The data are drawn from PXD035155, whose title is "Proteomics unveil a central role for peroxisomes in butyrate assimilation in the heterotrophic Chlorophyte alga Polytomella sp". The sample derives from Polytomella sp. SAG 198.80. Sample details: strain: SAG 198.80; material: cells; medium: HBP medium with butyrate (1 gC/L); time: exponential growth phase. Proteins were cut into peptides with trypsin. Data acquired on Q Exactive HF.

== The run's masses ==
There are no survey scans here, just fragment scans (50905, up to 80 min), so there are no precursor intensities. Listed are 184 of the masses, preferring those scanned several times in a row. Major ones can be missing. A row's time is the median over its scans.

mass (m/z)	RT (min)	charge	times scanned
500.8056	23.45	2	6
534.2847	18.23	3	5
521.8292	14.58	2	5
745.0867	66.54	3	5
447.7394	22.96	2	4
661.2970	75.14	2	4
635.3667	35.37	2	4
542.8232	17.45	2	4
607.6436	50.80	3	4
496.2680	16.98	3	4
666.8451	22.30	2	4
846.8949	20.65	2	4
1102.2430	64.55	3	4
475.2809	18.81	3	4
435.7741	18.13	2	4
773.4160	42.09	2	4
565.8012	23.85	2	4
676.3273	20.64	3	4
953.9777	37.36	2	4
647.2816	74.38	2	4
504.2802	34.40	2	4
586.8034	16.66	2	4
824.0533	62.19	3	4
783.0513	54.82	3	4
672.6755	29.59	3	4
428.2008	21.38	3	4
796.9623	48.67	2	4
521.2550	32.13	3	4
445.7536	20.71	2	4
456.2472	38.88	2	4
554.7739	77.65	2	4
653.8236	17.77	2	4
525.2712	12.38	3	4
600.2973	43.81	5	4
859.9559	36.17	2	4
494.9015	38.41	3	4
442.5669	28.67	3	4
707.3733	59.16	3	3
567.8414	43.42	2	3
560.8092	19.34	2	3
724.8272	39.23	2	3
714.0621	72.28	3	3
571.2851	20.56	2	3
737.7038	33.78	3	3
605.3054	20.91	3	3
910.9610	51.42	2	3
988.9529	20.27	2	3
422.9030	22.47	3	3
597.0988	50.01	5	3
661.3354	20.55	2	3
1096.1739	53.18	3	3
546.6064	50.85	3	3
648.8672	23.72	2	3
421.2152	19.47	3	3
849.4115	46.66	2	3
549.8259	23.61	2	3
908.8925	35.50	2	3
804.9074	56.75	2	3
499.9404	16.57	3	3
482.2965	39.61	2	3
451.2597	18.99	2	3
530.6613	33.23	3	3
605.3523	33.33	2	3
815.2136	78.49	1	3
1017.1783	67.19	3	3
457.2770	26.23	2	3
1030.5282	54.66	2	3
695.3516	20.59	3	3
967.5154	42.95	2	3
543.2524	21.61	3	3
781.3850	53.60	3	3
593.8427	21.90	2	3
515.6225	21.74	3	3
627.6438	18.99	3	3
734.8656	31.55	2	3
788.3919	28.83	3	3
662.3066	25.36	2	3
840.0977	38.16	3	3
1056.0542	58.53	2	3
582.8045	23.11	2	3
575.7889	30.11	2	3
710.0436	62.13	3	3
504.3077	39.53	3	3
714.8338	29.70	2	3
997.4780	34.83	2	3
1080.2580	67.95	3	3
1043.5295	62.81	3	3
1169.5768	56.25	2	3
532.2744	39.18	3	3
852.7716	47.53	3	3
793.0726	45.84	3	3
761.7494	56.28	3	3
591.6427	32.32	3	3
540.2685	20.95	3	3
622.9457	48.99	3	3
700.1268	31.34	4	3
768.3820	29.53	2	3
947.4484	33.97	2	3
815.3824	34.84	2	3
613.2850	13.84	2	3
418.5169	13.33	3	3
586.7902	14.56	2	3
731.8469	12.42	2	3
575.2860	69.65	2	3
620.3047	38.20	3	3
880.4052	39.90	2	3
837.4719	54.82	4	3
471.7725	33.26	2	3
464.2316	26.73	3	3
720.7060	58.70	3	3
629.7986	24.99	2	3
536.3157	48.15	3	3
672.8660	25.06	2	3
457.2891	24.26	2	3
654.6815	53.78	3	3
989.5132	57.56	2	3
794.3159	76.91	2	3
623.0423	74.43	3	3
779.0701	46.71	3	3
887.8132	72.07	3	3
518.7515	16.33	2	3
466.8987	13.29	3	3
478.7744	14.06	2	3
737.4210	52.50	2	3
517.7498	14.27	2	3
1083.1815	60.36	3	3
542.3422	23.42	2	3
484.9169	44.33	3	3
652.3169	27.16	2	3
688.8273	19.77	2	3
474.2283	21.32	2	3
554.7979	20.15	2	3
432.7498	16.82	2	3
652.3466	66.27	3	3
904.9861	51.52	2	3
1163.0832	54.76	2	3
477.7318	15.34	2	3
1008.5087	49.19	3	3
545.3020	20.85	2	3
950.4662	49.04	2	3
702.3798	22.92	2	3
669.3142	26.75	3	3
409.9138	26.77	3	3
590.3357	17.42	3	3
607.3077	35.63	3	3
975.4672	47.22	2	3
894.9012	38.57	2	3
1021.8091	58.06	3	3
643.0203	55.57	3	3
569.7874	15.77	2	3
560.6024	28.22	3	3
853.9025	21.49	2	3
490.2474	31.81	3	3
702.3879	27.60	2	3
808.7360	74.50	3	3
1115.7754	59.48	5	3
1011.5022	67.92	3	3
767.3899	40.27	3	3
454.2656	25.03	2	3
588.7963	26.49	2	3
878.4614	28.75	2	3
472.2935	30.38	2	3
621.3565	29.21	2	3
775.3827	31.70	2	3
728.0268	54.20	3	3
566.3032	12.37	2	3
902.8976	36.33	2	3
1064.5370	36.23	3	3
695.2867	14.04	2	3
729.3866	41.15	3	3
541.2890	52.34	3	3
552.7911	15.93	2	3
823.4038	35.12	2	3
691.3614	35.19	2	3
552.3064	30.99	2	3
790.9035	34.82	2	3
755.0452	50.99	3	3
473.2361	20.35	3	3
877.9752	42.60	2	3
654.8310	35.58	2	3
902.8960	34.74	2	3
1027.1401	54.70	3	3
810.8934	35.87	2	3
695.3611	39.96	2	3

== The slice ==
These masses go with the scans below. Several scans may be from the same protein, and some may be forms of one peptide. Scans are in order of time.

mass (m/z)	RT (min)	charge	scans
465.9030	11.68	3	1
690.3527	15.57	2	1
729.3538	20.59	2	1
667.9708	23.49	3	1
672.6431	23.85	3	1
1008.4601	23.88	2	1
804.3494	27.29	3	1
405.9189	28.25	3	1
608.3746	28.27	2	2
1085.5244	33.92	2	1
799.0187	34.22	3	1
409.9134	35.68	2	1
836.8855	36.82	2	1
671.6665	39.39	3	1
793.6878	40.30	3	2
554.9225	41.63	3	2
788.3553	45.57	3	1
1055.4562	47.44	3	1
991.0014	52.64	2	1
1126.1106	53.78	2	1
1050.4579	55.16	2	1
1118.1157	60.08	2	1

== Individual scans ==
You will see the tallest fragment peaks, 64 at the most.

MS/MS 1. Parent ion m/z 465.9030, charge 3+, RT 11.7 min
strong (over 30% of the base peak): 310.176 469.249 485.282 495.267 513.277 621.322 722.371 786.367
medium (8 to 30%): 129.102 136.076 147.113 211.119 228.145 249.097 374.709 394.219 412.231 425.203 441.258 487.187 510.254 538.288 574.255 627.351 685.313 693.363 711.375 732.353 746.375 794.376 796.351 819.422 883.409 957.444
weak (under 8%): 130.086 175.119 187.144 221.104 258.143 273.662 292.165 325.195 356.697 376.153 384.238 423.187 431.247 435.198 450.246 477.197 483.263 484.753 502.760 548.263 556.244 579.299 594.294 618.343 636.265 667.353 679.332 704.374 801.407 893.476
Proposed peptide: ARPSTPTM(ox)LDYK
Match confidence: 0.99
Matched peaks: 513.277 = b(5), 485.282 = a(5), 310.176 = y(2), 495.267 = b(5)-H2O, 786.367 = y(6), 722.371 = y(6)-CH4SO, 621.322 = y(5)-CH4SO, 538.288 = y(4), 693.363 = b(7)-H2O, 685.313 = y(5), 211.119 = b(2)-NH3, 412.231 = b(4), 425.203 = y(3), 819.422 = y(7)-CH4SO, 129.102 = y(1)-H2O, 136.076 = immonium Y, 394.219 = b(4)-H2O, 883.409 = y(7), 228.145 = b(2), 711.375 = b(7), 574.255 = internal PTM(ox)LD, 147.113 = y(1), 292.165 = y(2)-H2O, 130.086 = y(1)-NH3, 376.153 = internal M(ox)LD, 477.197 = internal TM(ox)LD, 325.195 = b(3), 384.238 = a(4)

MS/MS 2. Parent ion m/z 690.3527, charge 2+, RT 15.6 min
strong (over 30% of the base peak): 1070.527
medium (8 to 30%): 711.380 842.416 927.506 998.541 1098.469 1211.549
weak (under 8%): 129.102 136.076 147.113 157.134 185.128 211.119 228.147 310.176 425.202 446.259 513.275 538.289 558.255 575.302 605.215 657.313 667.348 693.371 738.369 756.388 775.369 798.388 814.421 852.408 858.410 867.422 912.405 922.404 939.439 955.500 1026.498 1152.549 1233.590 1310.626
Relative to scan 1, the neutral mass is about 16.00 Da lighter. Recurring here: scan 1's b(2), b(5), b(7), y(1), y(2), y(3) and y(4). Moved by the same mass: that scan's y(7) to 867.422.
Proposed peptide: ARPSTPTMLDYK
Match confidence: 0.99
Matched peaks: 1070.527 = b(10), 842.416 = b(8), 927.506 = a(9), 711.380 = b(7), 1152.549 = y(10), 310.176 = y(2), 955.500 = b(9), 1233.590 = b(11), 814.421 = a(8), 867.422 = y(7), 693.371 = b(7)-H2O, 425.202 = y(3), 513.275 = b(5), 129.102 = y(1)-H2O, 558.255 = internal PTMLD, 147.113 = y(1), 211.119 = b(2)-NH3, 136.076 = immonium Y, 538.289 = y(4), 228.147 = b(2)
Further peaks fit a co-eluting peptide: ALEESNYELEGK, 2+, precursor 691.33. Ions: 185.128 = b(2), 446.259 = y(4), 575.302 = y(5), 738.369 = y(6), 852.408 = y(7), 939.439 = y(8)

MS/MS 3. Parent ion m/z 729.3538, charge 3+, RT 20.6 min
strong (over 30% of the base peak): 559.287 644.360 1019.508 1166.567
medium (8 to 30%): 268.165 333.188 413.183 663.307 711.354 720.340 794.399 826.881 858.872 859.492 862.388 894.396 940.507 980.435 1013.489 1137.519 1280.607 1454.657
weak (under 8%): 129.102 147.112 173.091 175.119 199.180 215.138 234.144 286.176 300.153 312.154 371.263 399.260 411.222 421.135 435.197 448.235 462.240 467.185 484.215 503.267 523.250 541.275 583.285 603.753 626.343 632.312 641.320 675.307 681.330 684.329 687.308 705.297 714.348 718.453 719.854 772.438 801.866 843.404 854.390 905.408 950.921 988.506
Proposed peptide: ATLIADM(ox)SSNFC(cam)SKPVDVSK
Match confidence: 0.99
Matched peaks: 644.360 = y(6), 1166.567 = y(10), 1019.508 = y(9), 894.396 = y(16)++, 1280.607 = y(11), 859.492 = y(8), 268.165 = b(3)-H2O, 858.872 = y(15)++, 826.881 = y(15)-CH4SO++, 234.144 = y(2), 684.329 = y(12)++, 448.235 = y(4), 286.176 = b(3), 626.343 = y(6)-H2O, 714.348 = b(7)-H2O, 312.154 = internal PVD, 129.102 = y(1)-H2O, 300.153 = internal IAD, 632.312 = y(11)-NH3++, 411.222 = internal PVDV, 421.135 = internal ADM(ox)S, 147.112 = y(1), 371.263 = a(4), 173.091 = b(2), 215.138 = internal TL, 399.260 = b(4)

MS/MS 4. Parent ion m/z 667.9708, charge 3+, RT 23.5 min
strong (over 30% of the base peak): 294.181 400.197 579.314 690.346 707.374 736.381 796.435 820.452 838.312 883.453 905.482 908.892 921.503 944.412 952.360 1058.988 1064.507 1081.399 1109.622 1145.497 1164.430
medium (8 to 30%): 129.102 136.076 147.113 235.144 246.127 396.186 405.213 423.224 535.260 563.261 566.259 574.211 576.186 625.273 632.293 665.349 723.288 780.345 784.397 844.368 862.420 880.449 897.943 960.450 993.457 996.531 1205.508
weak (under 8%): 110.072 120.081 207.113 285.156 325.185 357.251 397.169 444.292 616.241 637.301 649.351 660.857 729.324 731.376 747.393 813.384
Proposed peptide: YVHYC(cam)DNETIQGVEFK
Match confidence: 0.99
Matched peaks: 690.346 = y(6)-NH3, 1164.430 = b(9)-H2O, 579.314 = y(5), 707.374 = y(6), 1081.399 = b(8), 820.452 = y(7), 952.360 = b(7), 400.197 = b(3), 838.312 = b(6), 921.503 = y(8), 294.181 = y(2), 405.213 = y(3)-H2O, 563.261 = b(4), 136.076 = immonium Y, 423.224 = y(3), 235.144 = a(2), 576.186 = internal HYC(cam)D, 129.102 = y(1)-H2O, 723.288 = b(5), 147.113 = y(1), 285.156 = internal QGV, 110.072 = immonium H, 120.081 = immonium F

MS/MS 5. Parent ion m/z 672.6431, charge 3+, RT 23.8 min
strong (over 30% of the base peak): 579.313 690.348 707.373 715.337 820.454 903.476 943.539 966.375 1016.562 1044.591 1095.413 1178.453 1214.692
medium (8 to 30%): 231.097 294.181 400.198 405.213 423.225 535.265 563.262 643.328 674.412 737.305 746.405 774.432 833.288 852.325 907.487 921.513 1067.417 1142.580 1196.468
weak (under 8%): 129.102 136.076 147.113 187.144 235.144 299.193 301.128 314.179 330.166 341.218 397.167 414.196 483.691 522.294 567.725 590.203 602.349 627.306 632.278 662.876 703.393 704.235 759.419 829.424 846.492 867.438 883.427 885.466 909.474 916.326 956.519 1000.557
Relative to scan 4, the neutral mass is about 14.02 Da heavier. Recurring here: scan 4's b(4), y(1), y(2), y(3), y(5), y(6), y(7) and y(8). Moved by the same mass: that scan's b(5) to 737.305, b(6) to 852.325, b(7) to 966.375, b(8) to 1095.413.
Proposed peptide: YVHYC(pam)DNETIQGVEFK
Match confidence: 0.90
Matched peaks: 690.348 = y(6)-NH3, 1178.453 = b(9)-H2O, 579.313 = y(5), 707.373 = y(6), 966.375 = b(7), 820.454 = y(7), 1095.413 = b(8), 400.198 = b(3), 921.513 = y(8), 852.325 = b(6), 563.262 = b(4), 294.181 = y(2), 405.213 = y(3)-H2O, 423.225 = y(3), 1196.468 = b(9), 231.097 = internal ET, 535.265 = a(4), 737.305 = b(5), 590.203 = internal HYC(pam)D, 129.102 = y(1)-H2O, 136.076 = immonium Y, 301.128 = internal HY, 414.196 = internal QGVE, 147.113 = y(1), 522.294 = y(4), 235.144 = a(2), 483.691 = b(7)++

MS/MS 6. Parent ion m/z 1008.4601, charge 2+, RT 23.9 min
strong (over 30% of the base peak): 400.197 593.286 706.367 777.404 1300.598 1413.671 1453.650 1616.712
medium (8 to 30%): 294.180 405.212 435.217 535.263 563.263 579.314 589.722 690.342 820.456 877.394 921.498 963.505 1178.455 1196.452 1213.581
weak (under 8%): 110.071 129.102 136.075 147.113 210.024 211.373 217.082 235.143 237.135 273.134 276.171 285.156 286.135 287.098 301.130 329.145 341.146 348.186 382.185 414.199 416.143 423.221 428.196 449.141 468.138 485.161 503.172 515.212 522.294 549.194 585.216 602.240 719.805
Proposed peptide: unidentified

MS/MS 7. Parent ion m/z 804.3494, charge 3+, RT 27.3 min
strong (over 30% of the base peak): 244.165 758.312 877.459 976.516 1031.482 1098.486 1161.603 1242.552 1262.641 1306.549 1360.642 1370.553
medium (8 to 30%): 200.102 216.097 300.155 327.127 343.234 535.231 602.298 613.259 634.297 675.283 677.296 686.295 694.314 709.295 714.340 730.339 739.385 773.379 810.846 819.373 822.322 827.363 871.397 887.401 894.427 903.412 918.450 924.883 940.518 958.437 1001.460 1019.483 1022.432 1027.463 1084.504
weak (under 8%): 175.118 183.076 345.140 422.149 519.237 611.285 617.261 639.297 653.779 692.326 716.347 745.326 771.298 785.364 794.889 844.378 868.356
Proposed peptide: AQADLIDWQGSGM(ox)SIM(diox)EMSHR
Match confidence: 0.20
Alternative assignments: AQADLIDWQGSGM(ox)SIMEM(diox)SHR, 0.20
The doubt is over which residue is modified.
Matched peaks (first sequence): 1306.549 = y(12)-CH4SO, 1242.552 = b(12), 1370.553 = y(12), 1022.432 = y(8), 200.102 = b(2), 822.322 = y(6), 183.076 = b(2)-NH3, 175.118 = y(1)

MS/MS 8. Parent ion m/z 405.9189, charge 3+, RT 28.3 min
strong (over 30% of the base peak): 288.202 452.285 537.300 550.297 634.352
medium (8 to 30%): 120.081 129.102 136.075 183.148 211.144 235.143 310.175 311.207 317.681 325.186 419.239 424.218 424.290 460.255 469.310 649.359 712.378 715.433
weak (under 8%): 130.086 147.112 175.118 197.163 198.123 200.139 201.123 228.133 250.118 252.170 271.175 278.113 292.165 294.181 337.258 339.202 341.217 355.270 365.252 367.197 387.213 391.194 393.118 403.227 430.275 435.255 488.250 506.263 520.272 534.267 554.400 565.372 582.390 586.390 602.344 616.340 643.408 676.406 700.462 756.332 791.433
Proposed peptide: KLLNIPLNYK
Match confidence: 0.99
Matched peaks: 634.352 = y(5), 452.285 = b(4)-NH3, 537.300 = y(4), 424.218 = y(3), 325.186 = internal NIP, 469.310 = b(4), 136.075 = immonium Y, 310.175 = y(2), 317.681 = y(5)++, 129.102 = y(1)-H2O, 211.144 = internal IP, 183.148 = internal IP-CO, 582.390 = b(5), 488.250 = internal PLNY, 565.372 = b(5)-NH3, 228.133 = internal LN, 147.112 = y(1), 341.217 = internal LLN, 250.118 = internal NY-CO, 554.400 = a(5), 355.270 = b(3), 520.272 = y(4)-NH3, 337.258 = b(3)-H2O, 130.086 = y(1)-NH3, 292.165 = y(2)-H2O, 200.139 = internal LN-CO, 391.194 = internal LNY, 278.113 = internal NY

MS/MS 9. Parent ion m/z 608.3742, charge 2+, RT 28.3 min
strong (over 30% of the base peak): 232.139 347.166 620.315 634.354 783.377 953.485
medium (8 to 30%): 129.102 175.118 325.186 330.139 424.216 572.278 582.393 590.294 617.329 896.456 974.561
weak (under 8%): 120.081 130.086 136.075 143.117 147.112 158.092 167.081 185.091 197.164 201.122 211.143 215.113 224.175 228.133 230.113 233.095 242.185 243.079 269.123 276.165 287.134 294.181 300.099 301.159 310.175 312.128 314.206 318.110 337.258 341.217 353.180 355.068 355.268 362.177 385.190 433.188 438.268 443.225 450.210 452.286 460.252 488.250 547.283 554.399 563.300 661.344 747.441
The same neutral mass as scan 8, in a different charge state and at about the same time. Recurring here: that scan's b(3), b(5), y(1), y(2), y(3) and y(5).
Proposed peptide: KLLNIPLNYK
Match confidence: 0.99
Matched peaks: 634.354 = y(5), 974.561 = y(8), 582.393 = b(5), 617.329 = y(5)-NH3, 325.186 = internal NIP, 129.102 = y(1)-H2O, 424.216 = y(3), 747.441 = y(6), 136.075 = immonium Y, 488.250 = internal PLNY, 452.286 = b(4)-NH3, 310.175 = y(2), 147.112 = y(1), 554.399 = a(5), 341.217 = internal LLN, 337.258 = b(3)-H2O, 438.268 = internal LNIP, 130.086 = y(1)-NH3, 224.175 = b(2)-H2O, 355.268 = b(3), 242.185 = b(2)

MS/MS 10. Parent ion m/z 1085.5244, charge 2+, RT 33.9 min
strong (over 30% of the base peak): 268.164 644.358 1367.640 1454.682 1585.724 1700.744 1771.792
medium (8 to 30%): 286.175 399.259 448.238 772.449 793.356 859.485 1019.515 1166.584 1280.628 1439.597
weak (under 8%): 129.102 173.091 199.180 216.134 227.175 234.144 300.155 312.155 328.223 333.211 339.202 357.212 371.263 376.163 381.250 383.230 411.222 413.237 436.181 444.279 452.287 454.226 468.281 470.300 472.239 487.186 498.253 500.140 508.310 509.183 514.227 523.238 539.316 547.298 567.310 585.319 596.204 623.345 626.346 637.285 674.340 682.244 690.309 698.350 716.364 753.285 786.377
Relative to scan 3, this peptide measures about 16.01 Da lighter. The peaks in common include scan 3's b(4), y(2), y(4), y(6), y(8), y(9), y(10) and y(11).
Proposed peptide: ATLIADMSSNFC(cam)SKPVDVSK
Match confidence: 0.99
Matched peaks: 1771.792 = y(16), 1454.682 = y(13), 644.358 = y(6), 1700.744 = y(15), 1367.640 = y(12), 1585.724 = y(14), 268.164 = b(3)-H2O, 1280.628 = y(11), 1166.584 = y(10), 1019.515 = y(9), 859.485 = y(8), 772.449 = y(7), 286.175 = b(3), 448.238 = y(4), 399.259 = b(4), 793.356 = y(14)++, 585.319 = b(6), 371.263 = a(4), 411.222 = internal PVDV, 626.346 = y(6)-H2O, 234.144 = y(2), 333.211 = y(3), 312.155 = internal PVD, 716.364 = b(7), 376.163 = internal C(cam)SK, 300.155 = internal IAD, 567.310 = b(6)-H2O, 698.350 = b(7)-H2O, 413.237 = internal LIAD, 199.180 = internal LI-CO, 547.298 = y(5), 509.183 = internal SNFC(cam), 498.253 = internal PVDVS, 452.287 = b(5)-H2O, 436.181 = internal SSNF, 216.134 = y(2)-H2O, 381.250 = b(4)-H2O, 129.102 = y(1)-H2O, 173.091 = b(2), 328.223 = internal TLI, 227.175 = internal LI, 470.300 = b(5)

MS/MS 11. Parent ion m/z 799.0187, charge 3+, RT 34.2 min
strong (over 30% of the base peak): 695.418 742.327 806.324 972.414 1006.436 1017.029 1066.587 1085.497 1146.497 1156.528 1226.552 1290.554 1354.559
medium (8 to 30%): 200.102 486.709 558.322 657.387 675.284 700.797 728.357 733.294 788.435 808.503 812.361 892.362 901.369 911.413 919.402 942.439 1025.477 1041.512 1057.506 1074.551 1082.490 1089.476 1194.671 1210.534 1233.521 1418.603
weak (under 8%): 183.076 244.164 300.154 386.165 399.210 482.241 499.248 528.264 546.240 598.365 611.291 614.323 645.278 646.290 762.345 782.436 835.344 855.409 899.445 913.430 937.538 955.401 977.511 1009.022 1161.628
Proposed peptide: AQADLIDWQGSGM(ox)SIMEM(ox)SHR
Match confidence: 0.99
Matched peaks: 1290.554 = y(12)-CH4SO, 1354.559 = y(12), 806.324 = y(6), 742.327 = y(6)-CH4SO, 1146.497 = y(10)-CH4SO, 1006.436 = y(8), 942.439 = y(8)-CH4SO, 1418.603 = y(13)-CH4SO, 675.284 = y(5), 733.294 = y(13)-NH3++, 200.102 = b(2), 1233.521 = y(11)-CH4SO, 1041.512 = b(9), 919.402 = y(7), 892.362 = y(15)++, 1089.476 = y(19)-H2O++, 855.409 = y(7)-CH4SO, 499.248 = b(5), 300.154 = internal ADL, 913.430 = b(8), 399.210 = y(3), 183.076 = b(2)-NH3, 546.240 = y(4), 611.291 = y(5)-CH4SO, 386.165 = b(4)

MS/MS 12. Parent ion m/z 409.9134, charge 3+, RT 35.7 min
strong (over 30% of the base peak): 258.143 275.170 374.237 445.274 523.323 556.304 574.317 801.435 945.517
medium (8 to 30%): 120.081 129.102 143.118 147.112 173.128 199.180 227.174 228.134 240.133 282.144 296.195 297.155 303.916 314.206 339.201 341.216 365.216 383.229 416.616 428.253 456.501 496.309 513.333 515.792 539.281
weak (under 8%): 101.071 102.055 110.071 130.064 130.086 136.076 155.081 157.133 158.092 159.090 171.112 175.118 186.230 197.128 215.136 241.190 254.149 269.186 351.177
Proposed peptide: LLSLGGLEAVQK
Match confidence: 0.99
Matched peaks: 574.317 = y(5), 445.274 = y(4), 258.143 = y(2)-NH3, 801.435 = y(8), 556.304 = y(5)-H2O, 374.237 = y(3), 275.170 = y(2), 523.323 = b(6)-H2O, 228.134 = internal VQ, 199.180 = a(2), 296.195 = b(3)-H2O, 428.253 = y(4)-NH3, 129.102 = y(1)-H2O, 314.206 = b(3), 147.112 = y(1), 227.174 = b(2), 341.216 = internal LGGL, 143.118 = internal LG-CO, 130.086 = y(1)-NH3, 171.112 = internal LG, 102.055 = immonium E, 101.071 = immonium Q

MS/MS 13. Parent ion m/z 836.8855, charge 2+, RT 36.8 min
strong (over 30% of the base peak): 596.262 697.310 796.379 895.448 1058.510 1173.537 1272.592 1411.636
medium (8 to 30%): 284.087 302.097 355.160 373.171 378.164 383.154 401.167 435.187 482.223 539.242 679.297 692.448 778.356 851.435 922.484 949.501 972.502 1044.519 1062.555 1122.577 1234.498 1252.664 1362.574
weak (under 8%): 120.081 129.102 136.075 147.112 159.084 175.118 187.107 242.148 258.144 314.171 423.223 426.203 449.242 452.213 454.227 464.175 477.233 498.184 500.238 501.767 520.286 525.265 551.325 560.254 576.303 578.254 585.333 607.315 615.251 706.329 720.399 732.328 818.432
Proposed peptide: EGDVVDYVVTGSW(diox)SK
Match confidence: 0.90
Matched peaks: 697.310 = y(6), 1173.537 = y(10), 796.379 = y(7), 1272.592 = y(11), 895.448 = y(8), 1058.510 = y(9), 596.262 = y(5), 302.097 = b(3), 284.087 = b(3)-H2O, 679.297 = y(6)-H2O, 383.154 = b(4)-H2O, 401.167 = b(4), 378.164 = internal VDY, 539.242 = y(4), 373.171 = a(4), 482.223 = b(5)-H2O, 435.187 = y(3)-NH3, 477.233 = internal VVDY, 452.213 = y(3), 578.254 = y(5)-H2O, 129.102 = y(1)-H2O, 500.238 = b(5), 615.251 = b(6), 314.171 = internal DVV, 136.075 = immonium Y, 464.175 = internal TGSW(diox), 258.144 = internal VTG, 147.112 = y(1)

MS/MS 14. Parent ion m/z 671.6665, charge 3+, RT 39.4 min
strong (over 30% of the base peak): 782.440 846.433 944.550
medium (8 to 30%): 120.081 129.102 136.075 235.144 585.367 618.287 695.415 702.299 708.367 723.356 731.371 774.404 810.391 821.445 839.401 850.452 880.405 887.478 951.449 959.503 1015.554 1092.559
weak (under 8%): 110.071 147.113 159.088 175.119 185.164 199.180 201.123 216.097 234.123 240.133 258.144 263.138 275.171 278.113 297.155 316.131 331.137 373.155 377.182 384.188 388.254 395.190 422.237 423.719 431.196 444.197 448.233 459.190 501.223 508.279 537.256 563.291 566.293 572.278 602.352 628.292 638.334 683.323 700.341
Proposed peptide: VYNFSAGPAM(ox)LPM(ox)DVLQK
Match confidence: 0.90
Matched peaks: 846.433 = y(7), 782.440 = y(7)-CH4SO, 810.391 = y(15)-NH3++, 136.075 = immonium Y, 120.081 = immonium F, 235.144 = a(2), 731.371 = y(6)-H2O, 129.102 = y(1)-H2O, 572.278 = internal PM(ox)DVL, 459.190 = internal PM(ox)DV, 377.182 = b(3), 147.113 = y(1), 423.719 = y(7)++, 388.254 = y(3), 263.138 = b(2), 602.352 = y(5), 216.097 = internal SAG, 258.144 = y(2)-NH3, 316.131 = internal PAM(ox), 275.171 = y(2), 297.155 = internal AGPA, 373.155 = internal GPAM(ox)

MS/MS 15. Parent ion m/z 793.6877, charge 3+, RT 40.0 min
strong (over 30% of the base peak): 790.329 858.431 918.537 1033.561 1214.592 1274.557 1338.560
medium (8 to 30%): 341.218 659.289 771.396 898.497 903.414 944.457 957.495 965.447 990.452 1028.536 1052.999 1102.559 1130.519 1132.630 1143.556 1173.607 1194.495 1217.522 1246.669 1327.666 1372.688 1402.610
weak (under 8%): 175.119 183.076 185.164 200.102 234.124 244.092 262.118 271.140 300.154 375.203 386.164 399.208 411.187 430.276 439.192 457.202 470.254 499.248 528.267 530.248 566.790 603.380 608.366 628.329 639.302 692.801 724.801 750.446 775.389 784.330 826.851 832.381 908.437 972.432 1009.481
Compared with scan 11, this peptide measures about 15.99 Da lighter. The peaks in common include that scan's b(2), b(4), b(5) and y(3). Shifted by that mass: scan 11's y(4) to 530.248, y(5) to 659.289, y(6) to 790.329, y(7) to 903.414, y(8) to 990.452.
Proposed peptide: AQADLIDWQGSGM(ox)SIMEMSHR
Match confidence: 0.99
Matched peaks: 1274.557 = y(12)-CH4SO, 1338.560 = y(12), 790.329 = y(6), 990.452 = y(8), 1194.495 = y(10), 659.289 = y(5), 1402.610 = y(13)-CH4SO, 903.414 = y(7), 724.801 = y(13)-H2O++, 530.248 = y(4), 200.102 = b(2), 399.208 = y(3), 300.154 = internal ADL, 183.076 = b(2)-NH3, 826.851 = y(14)++, 972.432 = y(8)-H2O, 386.164 = b(4), 499.248 = b(5), 271.140 = b(3), 175.119 = y(1)

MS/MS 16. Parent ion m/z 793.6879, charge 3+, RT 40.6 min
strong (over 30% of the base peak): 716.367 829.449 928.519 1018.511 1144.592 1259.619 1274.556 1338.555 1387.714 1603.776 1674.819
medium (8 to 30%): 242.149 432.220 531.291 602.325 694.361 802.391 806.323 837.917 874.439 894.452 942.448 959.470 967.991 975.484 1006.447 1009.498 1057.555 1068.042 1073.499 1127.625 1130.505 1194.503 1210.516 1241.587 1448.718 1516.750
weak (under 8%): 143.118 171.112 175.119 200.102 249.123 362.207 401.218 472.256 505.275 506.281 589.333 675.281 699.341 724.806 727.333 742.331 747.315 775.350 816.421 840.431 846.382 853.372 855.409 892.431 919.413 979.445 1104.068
Same precursor as scan 15. A modification may sit on another residue here, which would move the fragments between the two sites. The peaks in common include scan 15's b(2), y(1), y(10) and y(12).
Proposed peptide: AQADLIDWQGSGMSIMEM(ox)SHR
Match confidence: 0.85
Matched peaks: 1274.556 = y(12)-CH4SO, 1338.555 = y(12), 1006.447 = y(8), 942.448 = y(8)-CH4SO, 1130.505 = y(10)-CH4SO, 1194.503 = y(10), 806.323 = y(6), 742.331 = y(6)-CH4SO, 855.409 = y(7)-CH4SO, 724.806 = y(13)-H2O++, 675.281 = y(5), 200.102 = b(2), 175.119 = y(1), 919.413 = y(7)

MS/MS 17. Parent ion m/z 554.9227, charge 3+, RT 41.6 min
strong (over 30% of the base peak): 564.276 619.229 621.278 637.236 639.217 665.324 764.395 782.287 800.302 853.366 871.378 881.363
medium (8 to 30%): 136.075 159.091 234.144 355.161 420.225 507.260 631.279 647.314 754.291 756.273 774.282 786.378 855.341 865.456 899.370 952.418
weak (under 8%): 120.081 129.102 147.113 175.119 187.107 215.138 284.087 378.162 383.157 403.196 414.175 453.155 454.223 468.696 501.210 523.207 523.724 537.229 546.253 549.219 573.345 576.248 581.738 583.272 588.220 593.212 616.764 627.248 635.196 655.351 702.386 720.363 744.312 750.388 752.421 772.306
Proposed peptide: EGDVVDYVVTGSWSK plus a sodium ion in place of a proton (+21.982 Da), site not determined
Match confidence: 0.90
Matched peaks: 665.324 = y(6), 564.276 = y(5), 619.229 = b(6)-H2O, 800.302 = b(7), 782.287 = b(7)-H2O, 637.236 = b(6), 881.363 = b(8)-H2O, 764.395 = y(7), 871.378 = a(8), 899.370 = b(8), 507.260 = y(4), 647.314 = y(6)-H2O, 234.144 = y(2), 420.225 = y(3), 136.075 = immonium Y, 159.091 = immonium W, 772.306 = a(7), 129.102 = y(1)-H2O, 284.087 = b(3)-H2O, 147.113 = y(1), 383.157 = b(4)-H2O, 403.196 = y(3)-NH3

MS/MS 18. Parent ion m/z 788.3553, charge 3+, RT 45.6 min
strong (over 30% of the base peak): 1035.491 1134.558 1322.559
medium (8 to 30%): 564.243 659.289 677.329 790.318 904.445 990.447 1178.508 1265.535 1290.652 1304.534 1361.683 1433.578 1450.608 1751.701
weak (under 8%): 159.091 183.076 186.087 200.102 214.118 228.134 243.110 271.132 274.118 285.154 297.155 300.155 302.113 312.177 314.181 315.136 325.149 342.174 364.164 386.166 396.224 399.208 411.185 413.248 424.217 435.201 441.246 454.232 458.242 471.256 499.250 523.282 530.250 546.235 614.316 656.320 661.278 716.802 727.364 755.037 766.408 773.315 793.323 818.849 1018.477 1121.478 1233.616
Against scan 15, the neutral mass is about 16.00 Da lighter. Shared peaks include scan 15's b(2), b(4), b(5), y(3), y(4), y(5), y(6) and y(8). Moved by the same mass, divided by the ion's charge: scan 15's y(10) to 1178.508, y(12) to 1322.559, y(14)++ to 818.849.
Proposed peptide: AQADLIDWQGSGMSIMEMSHR
Match confidence: 0.99
Matched peaks: 1322.559 = y(12), 1178.508 = y(10), 1450.608 = y(13), 990.447 = y(8), 790.318 = y(6), 1265.535 = y(11), 1751.701 = y(15), 1433.578 = y(13)-NH3, 659.289 = y(5), 1304.534 = y(12)-H2O, 716.802 = y(13)-H2O++, 530.250 = y(4), 1121.478 = y(9), 200.102 = b(2), 399.208 = y(3), 727.364 = b(7), 300.155 = internal ADL, 386.166 = b(4), 183.076 = b(2)-NH3, 471.256 = a(5), 818.849 = y(14)++, 302.113 = internal DW, 499.250 = b(5), 773.315 = y(6)-NH3, 159.091 = immonium W, 186.087 = internal QG, 274.118 = internal DW-CO, 312.177 = y(2)
Further peaks fit a co-eluting peptide: VNAGVVMNLIEAC(cam)GK, 2+, precursor 787.90. Ions: 214.118 = b(2), 285.154 = b(3), 342.174 = b(4), 364.164 = y(3), 435.201 = y(4), 441.246 = b(5), 564.243 = y(5), 677.329 = y(6), 1035.491 = y(9), 1134.558 = y(10), 1290.652 = y(12), 1361.683 = y(13)

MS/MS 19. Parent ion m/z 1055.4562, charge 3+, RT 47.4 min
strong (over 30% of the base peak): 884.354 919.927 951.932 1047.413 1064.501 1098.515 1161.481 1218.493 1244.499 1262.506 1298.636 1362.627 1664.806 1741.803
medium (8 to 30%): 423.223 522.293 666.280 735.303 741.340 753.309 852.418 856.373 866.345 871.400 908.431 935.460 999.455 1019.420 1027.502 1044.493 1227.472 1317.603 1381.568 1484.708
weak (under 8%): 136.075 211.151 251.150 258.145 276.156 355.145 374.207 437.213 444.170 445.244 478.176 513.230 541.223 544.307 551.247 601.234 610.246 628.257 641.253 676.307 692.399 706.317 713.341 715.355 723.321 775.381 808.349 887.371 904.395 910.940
Proposed peptide: IHADNDSMYNTPPC(cam)WSIYM(ox)C(cam)GLVFEK
Match confidence: 0.99
Matched peaks: 1161.481 = b(10), 951.932 = y(15)++, 1262.506 = b(11), 919.927 = y(15)-CH4SO++, 1047.413 = b(9), 1244.499 = b(11)-H2O, 884.354 = b(8), 1741.803 = y(14)-CH4SO, 1362.627 = y(11), 1298.636 = y(11)-CH4SO, 852.418 = y(7), 999.455 = y(8), 423.223 = y(3), 935.460 = y(8)-CH4SO, 753.309 = b(7), 666.280 = b(6), 522.293 = y(4), 1019.420 = a(9), 741.340 = internal PPC(cam)WSI, 866.345 = b(8)-H2O, 735.303 = b(7)-H2O, 628.257 = internal PPC(cam)WS, 541.223 = internal PPC(cam)W, 692.399 = y(6), 251.150 = b(2), 355.145 = internal PPC(cam), 136.075 = immonium Y, 551.247 = b(5), 437.213 = b(4), 478.176 = internal M(ox)C(cam)GL, 276.156 = y(2), 258.145 = y(2)-H2O, 444.170 = internal PC(cam)W

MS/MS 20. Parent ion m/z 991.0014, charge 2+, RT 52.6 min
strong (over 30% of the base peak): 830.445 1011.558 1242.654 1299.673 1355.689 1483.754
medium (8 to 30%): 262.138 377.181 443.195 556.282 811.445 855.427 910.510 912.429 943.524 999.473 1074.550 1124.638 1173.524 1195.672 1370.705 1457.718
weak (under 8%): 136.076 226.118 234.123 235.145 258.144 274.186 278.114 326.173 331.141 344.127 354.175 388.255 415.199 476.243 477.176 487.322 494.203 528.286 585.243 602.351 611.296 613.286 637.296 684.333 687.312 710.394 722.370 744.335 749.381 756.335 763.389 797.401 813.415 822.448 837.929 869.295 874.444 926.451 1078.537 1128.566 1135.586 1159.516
Compared with scan 14, the neutral mass is about 31.99 Da lighter. Recurring here: scan 14's b(3), y(3) and y(5).
Proposed peptide: VYNFSAGPAMLPMDVLQK
Match confidence: 0.99
Matched peaks: 830.445 = y(7), 1299.673 = y(12), 1242.654 = y(11), 1370.705 = y(13), 943.524 = y(8), 377.181 = b(3), 1074.550 = y(9), 443.195 = internal PMDV, 556.282 = internal PMDVL, 684.333 = internal PMDVLQ, 1128.566 = y(10)-NH3, 278.114 = internal YN, 388.255 = y(3), 813.415 = y(7)-NH3, 487.322 = y(4), 226.118 = internal AGP, 235.145 = a(2), 136.076 = immonium Y, 344.127 = internal PMD, 602.351 = y(5), 258.144 = y(2)-NH3
Further peaks fit a co-eluting peptide: GILGFTDEQVVSSDFTTC(cam)SYSSIVDSR, 3+, precursor 990.79. Ions: 476.243 = y(4), 763.389 = y(7), 926.451 = y(8), 1173.524 = y(10)

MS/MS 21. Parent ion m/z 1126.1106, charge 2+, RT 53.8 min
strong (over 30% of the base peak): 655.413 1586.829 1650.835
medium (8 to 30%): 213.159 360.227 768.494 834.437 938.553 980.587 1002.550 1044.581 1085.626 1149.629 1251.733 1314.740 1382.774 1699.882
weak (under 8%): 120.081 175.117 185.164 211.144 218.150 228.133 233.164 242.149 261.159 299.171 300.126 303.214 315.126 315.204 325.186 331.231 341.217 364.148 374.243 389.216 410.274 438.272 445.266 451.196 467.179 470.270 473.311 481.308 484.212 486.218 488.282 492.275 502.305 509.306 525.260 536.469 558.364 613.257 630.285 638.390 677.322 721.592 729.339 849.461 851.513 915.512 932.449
Proposed peptide: VLFLQGGASTQFSM(ox)IPLNLAK
Match confidence: 0.99
Matched peaks: 655.413 = y(6), 1650.835 = y(16), 1314.740 = y(12)-CH4SO, 360.227 = b(3), 1002.550 = y(9), 1149.629 = y(10), 768.494 = y(7), 213.159 = b(2), 1085.626 = y(10)-CH4SO, 638.390 = y(6)-NH3, 325.186 = internal PLN, 438.272 = internal IPLN, 261.159 = internal LF, 509.306 = internal PLNLA, 233.164 = internal LF-CO, 389.216 = internal FLQ, 473.311 = b(4), 185.164 = a(2), 120.081 = immonium F, 558.364 = y(5), 331.231 = y(3), 242.149 = internal LQ, 218.150 = y(2), 502.305 = internal LFLQ, 228.133 = internal LN, 299.171 = internal LQG, 374.243 = internal LFL, 341.217 = internal LNL, 211.144 = internal IP

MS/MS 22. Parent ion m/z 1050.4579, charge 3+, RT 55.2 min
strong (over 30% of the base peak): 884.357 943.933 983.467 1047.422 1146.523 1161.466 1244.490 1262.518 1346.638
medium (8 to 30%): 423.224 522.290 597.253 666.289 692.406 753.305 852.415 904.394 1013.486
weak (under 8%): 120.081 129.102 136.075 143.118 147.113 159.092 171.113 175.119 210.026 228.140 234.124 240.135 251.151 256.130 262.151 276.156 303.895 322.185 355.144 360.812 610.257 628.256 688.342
Proposed peptide: IHADNDSMYNTPPC(cam)WSIYMC(cam)GLVFEK as its M+1 isotope
Match confidence: 0.99
Matched peaks: 943.933 = y(15)++, 1244.490 = b(11)-H2O, 1146.523 = y(9), 1346.638 = y(11), 1047.422 = b(9), 1262.518 = b(11), 983.467 = y(8), 884.357 = b(8), 1161.466 = b(10), 852.415 = y(7), 423.224 = y(3), 753.305 = b(7), 522.290 = y(4), 666.289 = b(6), 692.406 = y(6), 628.256 = internal PPC(cam)WS, 251.151 = b(2), 136.075 = immonium Y, 322.185 = b(3), 276.156 = y(2), 355.144 = internal PPC(cam), 129.102 = y(1)-H2O, 147.113 = y(1), 120.081 = immonium F, 171.113 = internal GL, 159.092 = immonium W, 143.118 = internal GL-CO

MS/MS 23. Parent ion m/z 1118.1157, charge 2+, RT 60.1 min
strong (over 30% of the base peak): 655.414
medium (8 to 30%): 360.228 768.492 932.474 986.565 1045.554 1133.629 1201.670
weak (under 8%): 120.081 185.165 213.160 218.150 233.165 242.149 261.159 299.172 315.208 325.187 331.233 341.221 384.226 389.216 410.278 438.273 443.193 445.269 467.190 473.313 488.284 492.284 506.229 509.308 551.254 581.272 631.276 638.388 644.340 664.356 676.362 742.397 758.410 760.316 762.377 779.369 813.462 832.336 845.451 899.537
Against scan 21, the neutral mass is about 15.99 Da lighter. The peaks in common include scan 21's b(2), b(3), b(4), y(2), y(3), y(6) and y(7). Shifted by that mass: scan 21's y(9) to 986.565, y(10) to 1133.629.
Proposed peptide: VLFLQGGASTQFSMIPLNLAK
Match confidence: 0.99
Matched peaks: 655.414 = y(6), 986.565 = y(9), 1133.629 = y(10), 360.228 = b(3), 768.492 = y(7), 213.160 = b(2), 325.187 = internal PLN, 899.537 = y(8), 438.273 = internal IPLN, 638.388 = y(6)-NH3, 509.308 = internal PLNLA, 261.159 = internal LF, 389.216 = internal FLQ, 473.313 = b(4), 233.165 = internal LF-CO, 185.165 = a(2), 331.233 = y(3), 120.081 = immonium F, 218.150 = y(2), 242.149 = internal LQ, 341.221 = internal LNL, 299.172 = internal LQG

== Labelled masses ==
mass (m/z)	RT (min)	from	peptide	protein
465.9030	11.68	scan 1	ARPSTPTM(ox)LDYK	Phosphoserine aminotransferase (A0A7S0VRF6)
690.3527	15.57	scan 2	ARPSTPTMLDYK	Phosphoserine aminotransferase (A0A7S0VRF6)
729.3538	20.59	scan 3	ATLIADM(ox)SSNFC(cam)SKPVDVSK	Phosphoserine aminotransferase (A0A7S0VRF6)
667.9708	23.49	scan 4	YVHYC(cam)DNETIQGVEFK	Phosphoserine aminotransferase (A0A7S0VRF6)
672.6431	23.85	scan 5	YVHYC(pam)DNETIQGVEFK	Phosphoserine aminotransferase (A0A7S0VRF6)
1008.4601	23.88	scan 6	unassigned	-
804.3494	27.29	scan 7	AQADLIDWQGSGM(ox)SIM(diox)EMSHR (only a guess)	Phosphoserine aminotransferase (A0A7S0VRF6), if the peptide is right
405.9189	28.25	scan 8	KLLNIPLNYK	Phosphoserine aminotransferase (A0A7S0VRF6)
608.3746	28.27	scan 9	KLLNIPLNYK	Phosphoserine aminotransferase (A0A7S0VRF6)
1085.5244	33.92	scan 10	ATLIADMSSNFC(cam)SKPVDVSK	Phosphoserine aminotransferase (A0A7S0VRF6)
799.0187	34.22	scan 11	AQADLIDWQGSGM(ox)SIMEM(ox)SHR	Phosphoserine aminotransferase (A0A7S0VRF6)
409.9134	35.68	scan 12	LLSLGGLEAVQK	Phosphoserine aminotransferase (A0A7S0VRF6)
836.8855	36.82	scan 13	EGDVVDYVVTGSW(diox)SK	Phosphoserine aminotransferase (A0A7S0VRF6)
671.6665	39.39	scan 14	VYNFSAGPAM(ox)LPM(ox)DVLQK	Phosphoserine aminotransferase (A0A7S0VRF6)
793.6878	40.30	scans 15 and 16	AQADLIDWQGSGM(ox)SIMEMSHR	Phosphoserine aminotransferase (A0A7S0VRF6)
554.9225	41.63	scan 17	EGDVVDYVVTGSWSK with a sodium ion in place of a proton (+21.982 Da); the site is not settled	Phosphoserine aminotransferase (A0A7S0VRF6)
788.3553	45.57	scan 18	AQADLIDWQGSGMSIMEMSHR	Phosphoserine aminotransferase (A0A7S0VRF6)
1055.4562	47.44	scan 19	IHADNDSMYNTPPC(cam)WSIYM(ox)C(cam)GLVFEK	Phosphoserine aminotransferase (A0A7S0VRF6)
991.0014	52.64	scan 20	VYNFSAGPAMLPMDVLQK	Phosphoserine aminotransferase (A0A7S0VRF6)
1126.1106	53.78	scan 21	VLFLQGGASTQFSM(ox)IPLNLAK	Phosphoserine aminotransferase (A0A7S0VRF6)
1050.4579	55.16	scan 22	IHADNDSMYNTPPC(cam)WSIYMC(cam)GLVFEK as its M+1 isotope	Phosphoserine aminotransferase (A0A7S0VRF6)
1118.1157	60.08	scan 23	VLFLQGGASTQFSMIPLNLAK	Phosphoserine aminotransferase (A0A7S0VRF6)

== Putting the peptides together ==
- Scans 1, 2, 3, 4, 5, 8, 9, 10, 11, 12, 13, 14, 15, 16, 17, 18, 19, 20, 21, 22 and 23: 10 peptides of Phosphoserine aminotransferase (PPAR00522_LOCUS22059, A0A7S0VRF6, Polytomella parva). These scans cover residues 38-76, 93-138, 175-190, 197-216 and 246-295 of its 392 residues. Scan 7 may belong here too.